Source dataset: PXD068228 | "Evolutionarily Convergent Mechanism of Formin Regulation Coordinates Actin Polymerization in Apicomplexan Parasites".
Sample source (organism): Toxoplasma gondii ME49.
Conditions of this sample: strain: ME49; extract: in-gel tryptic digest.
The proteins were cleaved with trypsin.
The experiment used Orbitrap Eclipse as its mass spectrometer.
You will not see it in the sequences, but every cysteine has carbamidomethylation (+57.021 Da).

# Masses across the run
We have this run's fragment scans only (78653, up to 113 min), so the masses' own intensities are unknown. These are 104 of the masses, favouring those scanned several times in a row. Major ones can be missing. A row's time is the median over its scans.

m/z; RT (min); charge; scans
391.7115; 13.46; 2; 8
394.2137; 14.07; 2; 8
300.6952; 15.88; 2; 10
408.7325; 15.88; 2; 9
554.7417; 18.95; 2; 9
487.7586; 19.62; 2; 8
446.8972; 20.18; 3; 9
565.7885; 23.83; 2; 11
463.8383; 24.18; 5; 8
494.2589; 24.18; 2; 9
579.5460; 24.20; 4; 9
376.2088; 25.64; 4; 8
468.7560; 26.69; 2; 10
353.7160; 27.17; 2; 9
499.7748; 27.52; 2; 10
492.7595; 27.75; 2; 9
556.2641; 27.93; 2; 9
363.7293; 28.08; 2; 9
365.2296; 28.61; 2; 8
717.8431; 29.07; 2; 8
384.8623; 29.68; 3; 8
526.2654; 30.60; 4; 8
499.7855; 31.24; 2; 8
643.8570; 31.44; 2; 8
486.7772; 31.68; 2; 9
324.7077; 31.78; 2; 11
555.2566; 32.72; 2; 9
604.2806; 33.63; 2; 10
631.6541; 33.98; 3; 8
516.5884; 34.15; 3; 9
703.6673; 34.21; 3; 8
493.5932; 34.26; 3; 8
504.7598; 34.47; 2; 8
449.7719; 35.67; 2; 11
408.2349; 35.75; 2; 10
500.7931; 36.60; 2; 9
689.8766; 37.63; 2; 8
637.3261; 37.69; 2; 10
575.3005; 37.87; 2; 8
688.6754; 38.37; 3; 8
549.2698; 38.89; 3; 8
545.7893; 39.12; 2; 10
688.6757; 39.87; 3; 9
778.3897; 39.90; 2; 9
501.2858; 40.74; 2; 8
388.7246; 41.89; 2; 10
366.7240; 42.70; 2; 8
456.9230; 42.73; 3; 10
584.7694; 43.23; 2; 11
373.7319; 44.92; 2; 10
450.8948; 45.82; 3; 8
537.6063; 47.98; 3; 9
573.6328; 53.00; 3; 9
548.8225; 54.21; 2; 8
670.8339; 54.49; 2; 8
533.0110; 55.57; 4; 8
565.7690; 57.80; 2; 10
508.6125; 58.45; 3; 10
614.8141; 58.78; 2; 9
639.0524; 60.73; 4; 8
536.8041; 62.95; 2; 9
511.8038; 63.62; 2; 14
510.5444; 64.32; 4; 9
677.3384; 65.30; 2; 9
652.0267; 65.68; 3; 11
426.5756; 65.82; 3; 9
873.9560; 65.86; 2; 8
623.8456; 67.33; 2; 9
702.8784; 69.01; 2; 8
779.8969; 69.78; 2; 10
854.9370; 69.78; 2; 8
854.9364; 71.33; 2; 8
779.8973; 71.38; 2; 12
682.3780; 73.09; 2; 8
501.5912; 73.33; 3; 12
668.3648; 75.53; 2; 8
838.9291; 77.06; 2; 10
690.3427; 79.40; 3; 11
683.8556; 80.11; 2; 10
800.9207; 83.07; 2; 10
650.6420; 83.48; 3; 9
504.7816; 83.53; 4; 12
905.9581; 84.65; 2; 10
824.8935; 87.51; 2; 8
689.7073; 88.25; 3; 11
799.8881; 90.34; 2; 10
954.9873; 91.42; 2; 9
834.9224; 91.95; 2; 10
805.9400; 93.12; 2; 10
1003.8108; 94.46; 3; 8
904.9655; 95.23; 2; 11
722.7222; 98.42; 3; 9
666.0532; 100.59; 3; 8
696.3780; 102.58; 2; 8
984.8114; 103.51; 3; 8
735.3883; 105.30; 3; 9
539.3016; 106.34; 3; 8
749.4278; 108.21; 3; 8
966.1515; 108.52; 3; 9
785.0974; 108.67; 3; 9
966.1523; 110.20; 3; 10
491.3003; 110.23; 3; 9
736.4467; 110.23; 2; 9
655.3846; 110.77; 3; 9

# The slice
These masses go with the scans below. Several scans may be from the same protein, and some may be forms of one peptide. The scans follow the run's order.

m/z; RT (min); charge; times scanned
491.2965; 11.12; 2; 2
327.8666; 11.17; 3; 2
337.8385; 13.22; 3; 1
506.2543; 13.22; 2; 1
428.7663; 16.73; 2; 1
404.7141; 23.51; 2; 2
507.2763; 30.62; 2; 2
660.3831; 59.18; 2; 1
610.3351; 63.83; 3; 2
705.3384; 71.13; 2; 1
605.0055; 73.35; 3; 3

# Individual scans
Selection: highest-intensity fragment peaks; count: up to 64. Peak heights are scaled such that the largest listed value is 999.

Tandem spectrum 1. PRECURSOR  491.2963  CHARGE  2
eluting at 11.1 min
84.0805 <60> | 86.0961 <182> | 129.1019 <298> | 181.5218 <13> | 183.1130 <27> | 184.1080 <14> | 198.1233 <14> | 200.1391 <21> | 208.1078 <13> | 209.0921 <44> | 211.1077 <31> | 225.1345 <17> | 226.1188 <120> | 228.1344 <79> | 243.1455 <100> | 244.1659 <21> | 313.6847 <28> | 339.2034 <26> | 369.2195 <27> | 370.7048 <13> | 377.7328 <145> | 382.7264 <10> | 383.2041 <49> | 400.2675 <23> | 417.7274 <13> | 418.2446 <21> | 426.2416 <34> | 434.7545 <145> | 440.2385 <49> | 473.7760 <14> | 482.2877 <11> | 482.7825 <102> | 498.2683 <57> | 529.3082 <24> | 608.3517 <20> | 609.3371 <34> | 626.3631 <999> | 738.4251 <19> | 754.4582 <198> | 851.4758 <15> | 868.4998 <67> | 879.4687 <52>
Putative peptide: INKPERPK
Estimated probability: 99%
Marked peaks: 84.0805 imm. K-NH3, 86.0961 imm. L/I, 129.1019 y1-H2O, 200.1391 a2, 211.1077 b2-NH3, 228.1344 b2, 243.1455 internal NK, 244.1659 y2, 313.6847 y5 2+, 339.2034 b3-NH3, 369.2195 y6-NH3 2+, 377.7328 y6 2+, 383.2041 internal PER, 400.2675 y3, 418.2446 b7 2+, 426.2416 y7-NH3 2+, 434.7545 y7 2+, 482.2877 parent-H2O 2+, 482.7825 parent-NH3 2+, 529.3082 y4, 608.3517 y5-H2O, 609.3371 y5-NH3, 626.3631 y5, 738.4251 b6, 754.4582 y6, 851.4758 y7-NH3, 868.4998 y7

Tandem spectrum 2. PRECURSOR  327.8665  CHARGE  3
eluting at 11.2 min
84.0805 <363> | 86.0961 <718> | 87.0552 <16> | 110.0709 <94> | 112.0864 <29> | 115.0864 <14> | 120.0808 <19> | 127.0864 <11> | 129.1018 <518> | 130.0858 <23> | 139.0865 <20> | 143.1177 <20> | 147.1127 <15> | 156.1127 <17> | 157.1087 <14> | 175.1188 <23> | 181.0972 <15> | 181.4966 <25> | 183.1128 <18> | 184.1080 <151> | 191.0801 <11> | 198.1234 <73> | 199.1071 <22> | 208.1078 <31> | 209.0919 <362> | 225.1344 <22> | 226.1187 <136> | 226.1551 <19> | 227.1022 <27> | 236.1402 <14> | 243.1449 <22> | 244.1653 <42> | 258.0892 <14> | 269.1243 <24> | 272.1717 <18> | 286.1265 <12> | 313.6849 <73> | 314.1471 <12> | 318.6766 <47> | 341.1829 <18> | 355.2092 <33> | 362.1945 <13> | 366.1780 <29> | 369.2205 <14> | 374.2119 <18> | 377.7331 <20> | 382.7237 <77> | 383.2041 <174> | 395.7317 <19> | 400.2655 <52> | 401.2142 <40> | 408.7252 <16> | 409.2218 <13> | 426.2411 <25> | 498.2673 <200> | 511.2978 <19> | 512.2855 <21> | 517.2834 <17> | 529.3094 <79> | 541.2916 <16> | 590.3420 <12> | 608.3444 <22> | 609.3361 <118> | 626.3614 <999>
The same neutral mass as scan 1, in a different charge state and at about the same time. Recurring here: that scan's y2, y3, y4, y5, y5 2+ and y6 2+.
Putative peptide: INKPERPK
Estimated probability: 99%
Marked peaks: 84.0805 imm. K-NH3, 86.0961 imm. L/I, 87.0552 imm. N, 112.0864 imm. R-NH3, 129.1018 y1-H2O, 130.0858 y1-NH3, 147.1127 y1, 199.1071 internal PE-CO, 209.0919 internal PE-H2O, 226.1551 y2-H2O, 227.1022 internal PE, 243.1449 internal NK, 244.1653 y2, 313.6849 y5 2+, 369.2205 y6-NH3 2+, 377.7331 y6 2+, 383.2041 internal PER, 400.2655 y3, 426.2411 y7-NH3 2+, 511.2978 y4-H2O, 512.2855 y4-NH3, 529.3094 y4, 609.3361 y5-NH3, 626.3614 y5

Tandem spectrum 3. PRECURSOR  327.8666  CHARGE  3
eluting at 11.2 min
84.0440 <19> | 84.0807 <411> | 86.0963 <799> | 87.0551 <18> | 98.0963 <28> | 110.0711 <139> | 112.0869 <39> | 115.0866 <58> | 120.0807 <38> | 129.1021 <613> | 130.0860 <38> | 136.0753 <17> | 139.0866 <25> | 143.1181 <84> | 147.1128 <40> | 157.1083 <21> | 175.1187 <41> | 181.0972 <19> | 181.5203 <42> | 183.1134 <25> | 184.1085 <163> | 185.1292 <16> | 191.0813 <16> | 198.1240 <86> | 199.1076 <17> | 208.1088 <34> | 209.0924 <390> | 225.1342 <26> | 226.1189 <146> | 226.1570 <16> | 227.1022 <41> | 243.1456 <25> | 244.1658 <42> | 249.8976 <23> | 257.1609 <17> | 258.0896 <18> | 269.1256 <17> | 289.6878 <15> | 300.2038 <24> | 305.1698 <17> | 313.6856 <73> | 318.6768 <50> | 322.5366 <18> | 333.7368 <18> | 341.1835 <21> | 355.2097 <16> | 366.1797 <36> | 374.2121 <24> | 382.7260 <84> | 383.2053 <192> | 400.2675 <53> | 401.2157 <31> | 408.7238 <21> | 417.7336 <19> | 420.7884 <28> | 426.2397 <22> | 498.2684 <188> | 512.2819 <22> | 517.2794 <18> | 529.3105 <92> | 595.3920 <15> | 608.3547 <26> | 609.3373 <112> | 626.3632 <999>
Same neutral mass as scan 1, in a different charge state and at about the same time. Recurring here: scan 1's y2, y3, y4, y5 and y5 2+.
Putative peptide: INKPERPK
Estimated probability: 99%
Marked peaks: 84.0440 imm. E-H2O, 84.0807 imm. K-NH3, 86.0963 imm. L/I, 87.0551 imm. N, 112.0869 imm. R-NH3, 129.1021 y1-H2O, 130.0860 y1-NH3, 147.1128 y1, 226.1570 y2-H2O, 244.1658 y2, 305.1698 y5-NH3 2+, 313.6856 y5 2+, 383.2053 internal PER, 400.2675 y3, 426.2397 y7-NH3 2+, 512.2819 y4-NH3, 529.3105 y4, 608.3547 y5-H2O, 609.3373 y5-NH3, 626.3632 y5

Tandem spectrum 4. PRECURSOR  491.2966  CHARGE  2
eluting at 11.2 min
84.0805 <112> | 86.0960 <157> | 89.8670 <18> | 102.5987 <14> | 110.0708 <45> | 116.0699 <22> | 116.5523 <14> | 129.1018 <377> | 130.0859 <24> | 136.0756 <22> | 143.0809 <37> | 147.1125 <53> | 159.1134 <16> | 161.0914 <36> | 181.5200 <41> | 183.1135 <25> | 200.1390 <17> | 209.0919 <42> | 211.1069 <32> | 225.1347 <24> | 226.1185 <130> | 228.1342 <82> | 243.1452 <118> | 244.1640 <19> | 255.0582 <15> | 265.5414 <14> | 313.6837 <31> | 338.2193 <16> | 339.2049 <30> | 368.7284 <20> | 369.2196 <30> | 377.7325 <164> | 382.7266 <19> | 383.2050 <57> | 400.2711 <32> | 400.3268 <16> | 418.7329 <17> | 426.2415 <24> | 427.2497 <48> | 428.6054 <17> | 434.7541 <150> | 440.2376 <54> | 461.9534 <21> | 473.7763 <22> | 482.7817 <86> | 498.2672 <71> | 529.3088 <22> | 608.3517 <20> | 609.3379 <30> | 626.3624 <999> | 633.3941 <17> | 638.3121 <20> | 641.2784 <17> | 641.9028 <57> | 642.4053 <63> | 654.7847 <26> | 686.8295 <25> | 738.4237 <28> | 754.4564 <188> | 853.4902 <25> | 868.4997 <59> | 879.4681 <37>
Same precursor as scan 1 and at about the same time. The peaks in common include that scan's y3, y4, y5, y5 2+, y6, y6 2+, y7 and y7 2+.
Putative peptide: INKPERPK
Estimated probability: 99%
Marked peaks: 84.0805 imm. K-NH3, 86.0960 imm. L/I, 129.1018 y1-H2O, 130.0859 y1-NH3, 147.1125 y1, 200.1390 a2, 211.1069 b2-NH3, 228.1342 b2, 243.1452 internal NK, 244.1640 y2, 313.6837 y5 2+, 338.2193 b3-H2O, 339.2049 b3-NH3, 368.7284 y6-H2O 2+, 369.2196 y6-NH3 2+, 377.7325 y6 2+, 383.2050 internal PER, 400.2711 y3, 426.2415 y7-NH3 2+, 434.7541 y7 2+, 482.7817 parent-NH3 2+, 529.3088 y4, 608.3517 y5-H2O, 609.3379 y5-NH3, 626.3624 y5, 738.4237 b6, 754.4564 y6, 868.4997 y7

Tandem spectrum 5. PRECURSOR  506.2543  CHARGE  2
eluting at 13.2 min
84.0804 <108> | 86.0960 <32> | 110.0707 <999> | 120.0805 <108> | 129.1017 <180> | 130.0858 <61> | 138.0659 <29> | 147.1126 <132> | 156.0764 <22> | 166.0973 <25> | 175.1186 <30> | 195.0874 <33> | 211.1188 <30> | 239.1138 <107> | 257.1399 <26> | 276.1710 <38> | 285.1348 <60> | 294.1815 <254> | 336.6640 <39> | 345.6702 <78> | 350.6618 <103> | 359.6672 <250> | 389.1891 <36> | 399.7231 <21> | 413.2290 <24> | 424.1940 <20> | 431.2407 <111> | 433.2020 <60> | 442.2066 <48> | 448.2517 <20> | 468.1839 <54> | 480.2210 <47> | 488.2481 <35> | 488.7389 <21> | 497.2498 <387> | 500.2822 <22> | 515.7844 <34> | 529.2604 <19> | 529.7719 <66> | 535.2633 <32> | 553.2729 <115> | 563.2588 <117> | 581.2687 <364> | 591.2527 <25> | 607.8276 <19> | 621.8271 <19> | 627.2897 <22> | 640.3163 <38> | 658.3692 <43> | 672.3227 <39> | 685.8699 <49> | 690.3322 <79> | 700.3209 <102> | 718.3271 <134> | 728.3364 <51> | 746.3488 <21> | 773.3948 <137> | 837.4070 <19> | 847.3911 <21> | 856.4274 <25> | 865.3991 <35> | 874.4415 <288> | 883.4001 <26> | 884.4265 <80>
Putative peptide: HTDNIHFK
Estimated probability: 99%
Marked peaks: 84.0804 imm. K-NH3, 86.0960 imm. L/I, 110.0707 imm. H, 120.0805 imm. F, 129.1017 y1-H2O, 130.0858 y1-NH3, 147.1126 y1, 211.1188 a2, 239.1138 b2, 257.1399 internal HF-CO, 276.1710 y2-H2O, 285.1348 internal HF, 294.1815 y2, 350.6618 b6-H2O 2+, 359.6672 b6 2+, 413.2290 y3-H2O, 424.1940 b7-H2O 2+, 431.2407 y3, 433.2020 b7 2+, 468.1839 b4, 480.2210 internal DNIH, 497.2498 parent-H2O 2+, 553.2729 a5, 563.2588 b5-H2O, 581.2687 b5, 658.3692 y5, 690.3322 a6, 700.3209 b6-H2O, 718.3271 b6, 773.3948 y6, 837.4070 a7, 847.3911 b7-H2O, 856.4274 y7-H2O, 865.3991 b7, 874.4415 y7

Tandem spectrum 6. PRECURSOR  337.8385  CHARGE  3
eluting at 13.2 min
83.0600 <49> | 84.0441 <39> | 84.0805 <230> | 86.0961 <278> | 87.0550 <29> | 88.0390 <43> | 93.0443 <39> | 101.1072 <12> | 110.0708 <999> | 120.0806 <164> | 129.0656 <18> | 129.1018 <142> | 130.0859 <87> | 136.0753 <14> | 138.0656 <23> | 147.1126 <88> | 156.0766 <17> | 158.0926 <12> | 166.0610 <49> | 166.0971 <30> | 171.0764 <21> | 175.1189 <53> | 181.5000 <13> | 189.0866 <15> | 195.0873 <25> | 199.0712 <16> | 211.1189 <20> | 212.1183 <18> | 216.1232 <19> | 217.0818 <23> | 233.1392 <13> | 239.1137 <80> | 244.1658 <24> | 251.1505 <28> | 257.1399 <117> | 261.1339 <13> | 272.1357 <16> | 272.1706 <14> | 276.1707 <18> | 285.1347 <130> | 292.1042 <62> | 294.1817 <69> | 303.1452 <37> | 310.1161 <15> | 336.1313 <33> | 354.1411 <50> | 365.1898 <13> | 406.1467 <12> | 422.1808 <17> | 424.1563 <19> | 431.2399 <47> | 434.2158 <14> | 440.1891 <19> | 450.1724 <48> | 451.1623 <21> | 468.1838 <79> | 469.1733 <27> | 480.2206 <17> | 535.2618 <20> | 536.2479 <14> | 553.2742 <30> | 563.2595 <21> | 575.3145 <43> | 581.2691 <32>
Same neutral mass as scan 5, in a different charge state and at about the same time. Shared peaks include scan 5's b2, b4, b5, y1, y2 and y3.
Putative peptide: HTDNIHFK
Estimated probability: 99%
Marked peaks: 84.0805 imm. K-NH3, 86.0961 imm. L/I, 87.0550 imm. N, 88.0390 imm. D, 101.1072 imm. K, 110.0708 imm. H, 120.0806 imm. F, 129.1018 y1-H2O, 130.0859 y1-NH3, 147.1126 y1, 189.0866 internal TD-CO, 199.0712 internal TD-H2O, 211.1189 a2, 216.1232 y3 2+, 217.0818 internal TD, 239.1137 b2, 251.1505 internal IH, 257.1399 internal HF-CO, 276.1707 y2-H2O, 285.1347 internal HF, 294.1817 y2, 336.1313 b3-H2O, 354.1411 b3, 431.2399 y3, 440.1891 a4, 450.1724 b4-H2O, 468.1838 b4, 480.2206 internal DNIH, 553.2742 a5, 563.2595 b5-H2O, 581.2691 b5

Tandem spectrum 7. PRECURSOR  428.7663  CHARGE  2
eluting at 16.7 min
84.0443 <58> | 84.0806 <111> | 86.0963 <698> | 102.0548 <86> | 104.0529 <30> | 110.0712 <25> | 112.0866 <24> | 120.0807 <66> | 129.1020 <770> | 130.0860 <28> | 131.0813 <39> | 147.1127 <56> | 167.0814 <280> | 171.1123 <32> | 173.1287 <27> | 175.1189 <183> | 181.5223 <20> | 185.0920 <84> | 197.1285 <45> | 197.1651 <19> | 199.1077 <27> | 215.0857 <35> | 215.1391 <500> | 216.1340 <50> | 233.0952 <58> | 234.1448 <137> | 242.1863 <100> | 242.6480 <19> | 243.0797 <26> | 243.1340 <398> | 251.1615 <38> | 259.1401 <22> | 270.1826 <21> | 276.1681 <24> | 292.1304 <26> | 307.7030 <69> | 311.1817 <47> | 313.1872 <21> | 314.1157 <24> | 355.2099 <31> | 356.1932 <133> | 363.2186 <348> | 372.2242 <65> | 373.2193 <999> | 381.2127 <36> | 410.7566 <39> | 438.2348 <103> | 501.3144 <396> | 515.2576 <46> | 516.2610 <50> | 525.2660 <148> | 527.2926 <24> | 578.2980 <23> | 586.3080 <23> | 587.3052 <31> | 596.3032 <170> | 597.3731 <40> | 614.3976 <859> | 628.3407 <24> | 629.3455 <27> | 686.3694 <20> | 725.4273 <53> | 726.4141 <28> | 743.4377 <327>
Putative peptide: LELKPTR
Estimated probability: 99%
Marked peaks: 84.0443 imm. E-H2O, 84.0806 imm. K-NH3, 86.0963 imm. L/I, 102.0548 imm. E, 112.0866 imm. R-NH3, 171.1123 internal PT-CO, 175.1189 y1, 199.1077 internal PT, 215.1391 a2, 234.1448 b4-NH3 2+, 242.1863 internal LK, 242.6480 y4-NH3 2+, 243.1340 b2, 251.1615 y4 2+, 259.1401 y2-NH3, 276.1681 y2, 307.7030 y5 2+, 355.2099 y3-H2O, 356.1932 y3-NH3, 363.2186 y6-H2O 2+, 372.2242 y6 2+, 373.2193 y3, 501.3144 y4, 597.3731 y5-NH3, 614.3976 y5, 725.4273 y6-H2O, 726.4141 y6-NH3, 743.4377 y6

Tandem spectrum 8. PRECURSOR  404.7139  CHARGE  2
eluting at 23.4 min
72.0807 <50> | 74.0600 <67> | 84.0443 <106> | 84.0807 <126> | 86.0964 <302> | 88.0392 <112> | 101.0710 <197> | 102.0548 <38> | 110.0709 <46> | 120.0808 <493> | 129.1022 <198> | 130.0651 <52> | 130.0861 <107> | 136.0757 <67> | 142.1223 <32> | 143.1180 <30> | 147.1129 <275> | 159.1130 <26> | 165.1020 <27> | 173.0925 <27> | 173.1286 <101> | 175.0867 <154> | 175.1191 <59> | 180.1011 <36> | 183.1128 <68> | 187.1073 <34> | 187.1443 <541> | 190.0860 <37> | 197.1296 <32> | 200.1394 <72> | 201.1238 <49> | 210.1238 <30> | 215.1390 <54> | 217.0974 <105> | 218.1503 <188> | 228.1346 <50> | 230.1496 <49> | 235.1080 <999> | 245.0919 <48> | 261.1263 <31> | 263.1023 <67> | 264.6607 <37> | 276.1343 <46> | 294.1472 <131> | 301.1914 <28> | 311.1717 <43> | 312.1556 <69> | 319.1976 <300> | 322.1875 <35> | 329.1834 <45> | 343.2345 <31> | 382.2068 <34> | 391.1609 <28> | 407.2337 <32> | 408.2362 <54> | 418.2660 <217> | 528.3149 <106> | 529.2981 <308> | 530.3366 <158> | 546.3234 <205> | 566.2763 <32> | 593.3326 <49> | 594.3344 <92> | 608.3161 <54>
Putative peptide: DFQVTAK
Estimated probability: 99%
Marked peaks: 72.0807 imm. V, 74.0600 imm. T, 84.0443 imm. Q-NH3, 84.0807 imm. K-NH3, 88.0392 a1, 101.0710 imm. Q, 120.0808 imm. F, 129.1022 y1-H2O, 130.0861 y1-NH3, 147.1129 y1, 173.0925 internal TA, 200.1394 y2-H2O, 201.1238 y2-NH3, 218.1503 y2, 228.1346 internal QV, 235.1080 a2, 245.0919 b2-H2O, 263.1023 b2, 264.6607 y5-H2O 2+, 276.1343 internal FQ, 311.1717 internal QVT-H2O, 319.1976 y3, 329.1834 internal QVT, 391.1609 b3, 418.2660 y4, 528.3149 y5-H2O, 529.2981 y5-NH3, 546.3234 y5

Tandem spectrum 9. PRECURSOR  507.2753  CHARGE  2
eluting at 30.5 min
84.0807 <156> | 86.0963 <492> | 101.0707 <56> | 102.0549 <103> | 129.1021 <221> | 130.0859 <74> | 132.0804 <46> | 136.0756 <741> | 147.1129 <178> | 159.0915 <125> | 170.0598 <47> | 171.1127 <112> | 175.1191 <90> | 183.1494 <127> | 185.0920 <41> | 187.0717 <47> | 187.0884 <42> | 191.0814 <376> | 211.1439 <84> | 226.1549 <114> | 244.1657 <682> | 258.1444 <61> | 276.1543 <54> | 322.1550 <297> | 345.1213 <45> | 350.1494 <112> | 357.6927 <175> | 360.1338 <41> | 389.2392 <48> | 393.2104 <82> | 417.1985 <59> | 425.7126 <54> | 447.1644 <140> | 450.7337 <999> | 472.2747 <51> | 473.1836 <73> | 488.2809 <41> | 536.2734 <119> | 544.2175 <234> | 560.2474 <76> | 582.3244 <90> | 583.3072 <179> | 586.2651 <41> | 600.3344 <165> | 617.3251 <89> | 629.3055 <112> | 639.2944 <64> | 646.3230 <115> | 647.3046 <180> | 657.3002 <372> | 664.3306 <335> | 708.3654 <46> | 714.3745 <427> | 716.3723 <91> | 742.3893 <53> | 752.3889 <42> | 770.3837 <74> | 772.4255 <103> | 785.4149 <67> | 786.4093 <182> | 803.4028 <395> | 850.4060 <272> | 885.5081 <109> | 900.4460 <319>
Putative peptide: LPSCQAIPK
Estimated probability: 99%
Marked peaks: 84.0807 imm. K-NH3, 86.0963 imm. L/I, 101.0707 imm. Q, 129.1021 y1-H2O, 130.0859 y1-NH3, 147.1129 y1, 183.1494 a2, 185.0920 internal PS, 211.1439 b2, 226.1549 y2-H2O, 244.1657 y2, 345.1213 internal PSC, 360.1338 internal CQA, 447.1644 internal SCQA, 450.7337 y8 2+, 473.1836 internal PSCQ, 544.2175 internal PSCQA, 586.2651 b5, 629.3055 a6, 639.2944 b6-H2O, 657.3002 b6, 716.3723 y6, 742.3893 a7, 770.3837 b7, 803.4028 y7, 850.4060 b8-NH3, 900.4460 y8

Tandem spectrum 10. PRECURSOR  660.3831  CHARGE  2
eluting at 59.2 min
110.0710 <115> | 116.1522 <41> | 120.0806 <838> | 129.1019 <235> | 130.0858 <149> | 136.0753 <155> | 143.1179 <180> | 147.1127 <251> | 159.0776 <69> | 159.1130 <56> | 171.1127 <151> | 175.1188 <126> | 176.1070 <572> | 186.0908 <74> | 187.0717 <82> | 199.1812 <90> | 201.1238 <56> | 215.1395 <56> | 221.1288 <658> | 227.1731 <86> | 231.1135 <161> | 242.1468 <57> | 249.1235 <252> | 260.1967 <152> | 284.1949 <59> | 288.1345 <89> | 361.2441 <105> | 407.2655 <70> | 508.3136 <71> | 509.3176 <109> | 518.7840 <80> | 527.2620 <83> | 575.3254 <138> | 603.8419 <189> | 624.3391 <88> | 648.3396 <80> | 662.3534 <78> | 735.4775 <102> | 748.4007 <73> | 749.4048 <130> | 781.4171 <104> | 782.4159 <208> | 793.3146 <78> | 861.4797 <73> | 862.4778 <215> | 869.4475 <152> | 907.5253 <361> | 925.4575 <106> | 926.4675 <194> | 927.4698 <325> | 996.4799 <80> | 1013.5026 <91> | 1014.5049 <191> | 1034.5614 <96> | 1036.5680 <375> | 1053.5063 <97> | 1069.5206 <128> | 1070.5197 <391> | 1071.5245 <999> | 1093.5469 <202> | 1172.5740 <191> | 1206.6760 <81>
Putative peptide: LGIEGDKTVFLK
Estimated probability: 99%
Marked peaks: 120.0806 imm. F, 129.1019 y1-H2O, 130.0858 y1-NH3, 143.1179 a2, 147.1127 y1, 171.1127 b2, 260.1967 y2, 284.1949 b3, 407.2655 y3, 518.7840 y9 2+, 575.3254 y10 2+, 603.8419 y11 2+, 735.4775 y6, 907.5253 y8, 1036.5680 y9, 1206.6760 y11

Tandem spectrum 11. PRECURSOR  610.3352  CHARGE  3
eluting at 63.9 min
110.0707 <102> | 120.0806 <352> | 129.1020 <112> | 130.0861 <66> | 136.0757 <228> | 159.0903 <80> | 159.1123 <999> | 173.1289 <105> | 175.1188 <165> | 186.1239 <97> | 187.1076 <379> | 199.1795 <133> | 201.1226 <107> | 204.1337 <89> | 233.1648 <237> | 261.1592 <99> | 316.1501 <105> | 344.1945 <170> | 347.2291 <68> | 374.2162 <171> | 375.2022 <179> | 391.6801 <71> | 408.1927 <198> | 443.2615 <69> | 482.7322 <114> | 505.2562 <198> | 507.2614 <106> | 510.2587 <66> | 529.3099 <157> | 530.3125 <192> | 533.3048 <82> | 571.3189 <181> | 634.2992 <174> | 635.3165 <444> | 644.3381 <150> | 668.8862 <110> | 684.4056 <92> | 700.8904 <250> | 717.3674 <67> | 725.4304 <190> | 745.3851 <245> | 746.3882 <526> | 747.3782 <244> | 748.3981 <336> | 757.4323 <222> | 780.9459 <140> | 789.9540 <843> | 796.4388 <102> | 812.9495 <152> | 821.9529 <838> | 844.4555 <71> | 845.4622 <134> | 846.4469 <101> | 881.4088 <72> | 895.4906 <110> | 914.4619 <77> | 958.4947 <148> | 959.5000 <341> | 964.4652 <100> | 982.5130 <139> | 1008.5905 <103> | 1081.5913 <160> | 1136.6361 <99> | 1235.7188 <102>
Putative peptide: SVELTRPQAVLGAVGM[+15.9949]GK
Estimated probability: 99%
Marked peaks: 129.1020 y1-H2O, 130.0861 y1-NH3, 159.1123 a2, 186.1239 y2-H2O, 187.1076 b2, 204.1337 y2, 316.1501 b3, 344.1945 y4-CH4SO, 408.1927 y4, 443.2615 y5-CH4SO, 507.2614 y5, 571.3189 y7-CH4SO, 635.3165 y7, 668.8862 y14-CH4SO 2+, 684.4056 y8-CH4SO, 700.8904 y14 2+, 725.4304 y15-CH4SO 2+, 748.3981 y8, 757.4323 y15 2+, 789.9540 y16-CH4SO 2+, 812.9495 y16-H2O 2+, 821.9529 y16 2+, 982.5130 b9, 1081.5913 b10, 1235.7188 y13-CH4SO

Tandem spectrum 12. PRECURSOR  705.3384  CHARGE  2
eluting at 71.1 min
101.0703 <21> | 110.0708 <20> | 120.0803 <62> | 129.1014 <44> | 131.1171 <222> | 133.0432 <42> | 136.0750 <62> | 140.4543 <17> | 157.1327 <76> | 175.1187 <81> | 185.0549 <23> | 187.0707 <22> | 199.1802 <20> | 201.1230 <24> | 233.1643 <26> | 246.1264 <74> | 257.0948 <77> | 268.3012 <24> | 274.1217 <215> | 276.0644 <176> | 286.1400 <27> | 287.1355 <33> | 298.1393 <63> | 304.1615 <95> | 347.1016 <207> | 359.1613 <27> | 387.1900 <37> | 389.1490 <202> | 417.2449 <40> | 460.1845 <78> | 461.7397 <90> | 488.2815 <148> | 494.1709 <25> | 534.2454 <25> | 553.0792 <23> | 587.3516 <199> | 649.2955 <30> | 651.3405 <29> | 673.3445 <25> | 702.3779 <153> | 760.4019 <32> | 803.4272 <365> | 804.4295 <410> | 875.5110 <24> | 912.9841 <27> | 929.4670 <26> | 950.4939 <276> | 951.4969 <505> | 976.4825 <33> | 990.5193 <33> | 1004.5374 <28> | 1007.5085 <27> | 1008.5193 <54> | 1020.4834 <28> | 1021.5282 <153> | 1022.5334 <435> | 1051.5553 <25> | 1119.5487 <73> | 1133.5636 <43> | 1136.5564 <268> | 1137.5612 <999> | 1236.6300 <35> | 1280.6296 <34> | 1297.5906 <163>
Putative peptide: LCDAFTDVAIRE
Estimated probability: 99%
Marked peaks: 120.0803 imm. F, 133.0432 imm. C(cam), 246.1264 a2, 274.1217 b2, 286.1400 internal DVA, 287.1355 y2-NH3, 304.1615 y2, 347.1016 internal CDA, 387.1900 internal TDVA, 389.1490 b3, 417.2449 y3, 460.1845 b4, 488.2815 y4, 494.1709 internal CDAF, 587.3516 y5, 702.3779 y6, 803.4272 y7, 950.4939 y8, 1021.5282 y9, 1136.5564 y10

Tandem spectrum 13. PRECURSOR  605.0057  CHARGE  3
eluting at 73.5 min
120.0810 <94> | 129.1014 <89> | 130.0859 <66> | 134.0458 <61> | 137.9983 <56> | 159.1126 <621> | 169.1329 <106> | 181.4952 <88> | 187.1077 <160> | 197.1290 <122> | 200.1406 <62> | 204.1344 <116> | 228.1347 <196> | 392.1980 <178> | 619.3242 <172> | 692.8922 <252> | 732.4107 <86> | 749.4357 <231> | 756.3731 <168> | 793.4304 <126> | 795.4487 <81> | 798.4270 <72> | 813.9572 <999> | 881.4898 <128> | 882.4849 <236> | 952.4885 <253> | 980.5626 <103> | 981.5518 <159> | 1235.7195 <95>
Relative to scan 11, this peptide measures about 15.99 Da lighter. Shared peaks include that scan's b2 and y2. Shifted by that mass, divided by the ion's charge: scan 11's y4 to 392.1980, y7 to 619.3242, y8 to 732.4107, y14 2+ to 692.8922, y15 2+ to 749.4357.
Putative peptide: SVELTRPQAVLGAVGMGK
Estimated probability: 90%
Marked peaks: 129.1014 y1-H2O, 130.0859 y1-NH3, 159.1126 a2, 187.1077 b2, 204.1344 y2, 228.1347 internal GAV, 392.1980 y4, 619.3242 y7, 692.8922 y14 2+, 732.4107 y8, 749.4357 y15 2+, 813.9572 y16 2+

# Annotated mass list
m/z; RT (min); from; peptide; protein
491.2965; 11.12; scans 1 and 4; INKPERPK; S15 sporozoite-expressed protein (A0A125YPG1)
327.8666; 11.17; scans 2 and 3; INKPERPK; S15 sporozoite-expressed protein (A0A125YPG1)
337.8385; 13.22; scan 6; HTDNIHFK; S15 sporozoite-expressed protein (A0A125YPG1)
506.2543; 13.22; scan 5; HTDNIHFK; S15 sporozoite-expressed protein (A0A125YPG1)
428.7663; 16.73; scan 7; LELKPTR; S15 sporozoite-expressed protein (A0A125YPG1)
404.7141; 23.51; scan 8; DFQVTAK; S15 sporozoite-expressed protein (A0A125YPG1)
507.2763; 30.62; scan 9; LPSCQAIPK; S15 sporozoite-expressed protein (A0A125YPG1)
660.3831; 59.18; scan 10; LGIEGDKTVFLK; S15 sporozoite-expressed protein (A0A125YPG1)
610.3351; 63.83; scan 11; SVELTRPQAVLGAVGM[+15.9949]GK; S15 sporozoite-expressed protein (A0A125YPG1)
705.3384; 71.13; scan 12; LCDAFTDVAIRE; S15 sporozoite-expressed protein (A0A125YPG1)
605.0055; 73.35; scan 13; SVELTRPQAVLGAVGMGK; S15 sporozoite-expressed protein (A0A125YPG1)

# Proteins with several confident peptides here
- Scans 1, 2, 3, 4, 5, 6, 7, 8, 9, 10, 11, 12 and 13: 8 peptides of S15 sporozoite-expressed protein (TGME49_216650, A0A125YPG1). These scans cover residues 80-86, 125-136, 226-234, 259-276, 311-317, 345-360 and 425-436 of its 436 residues.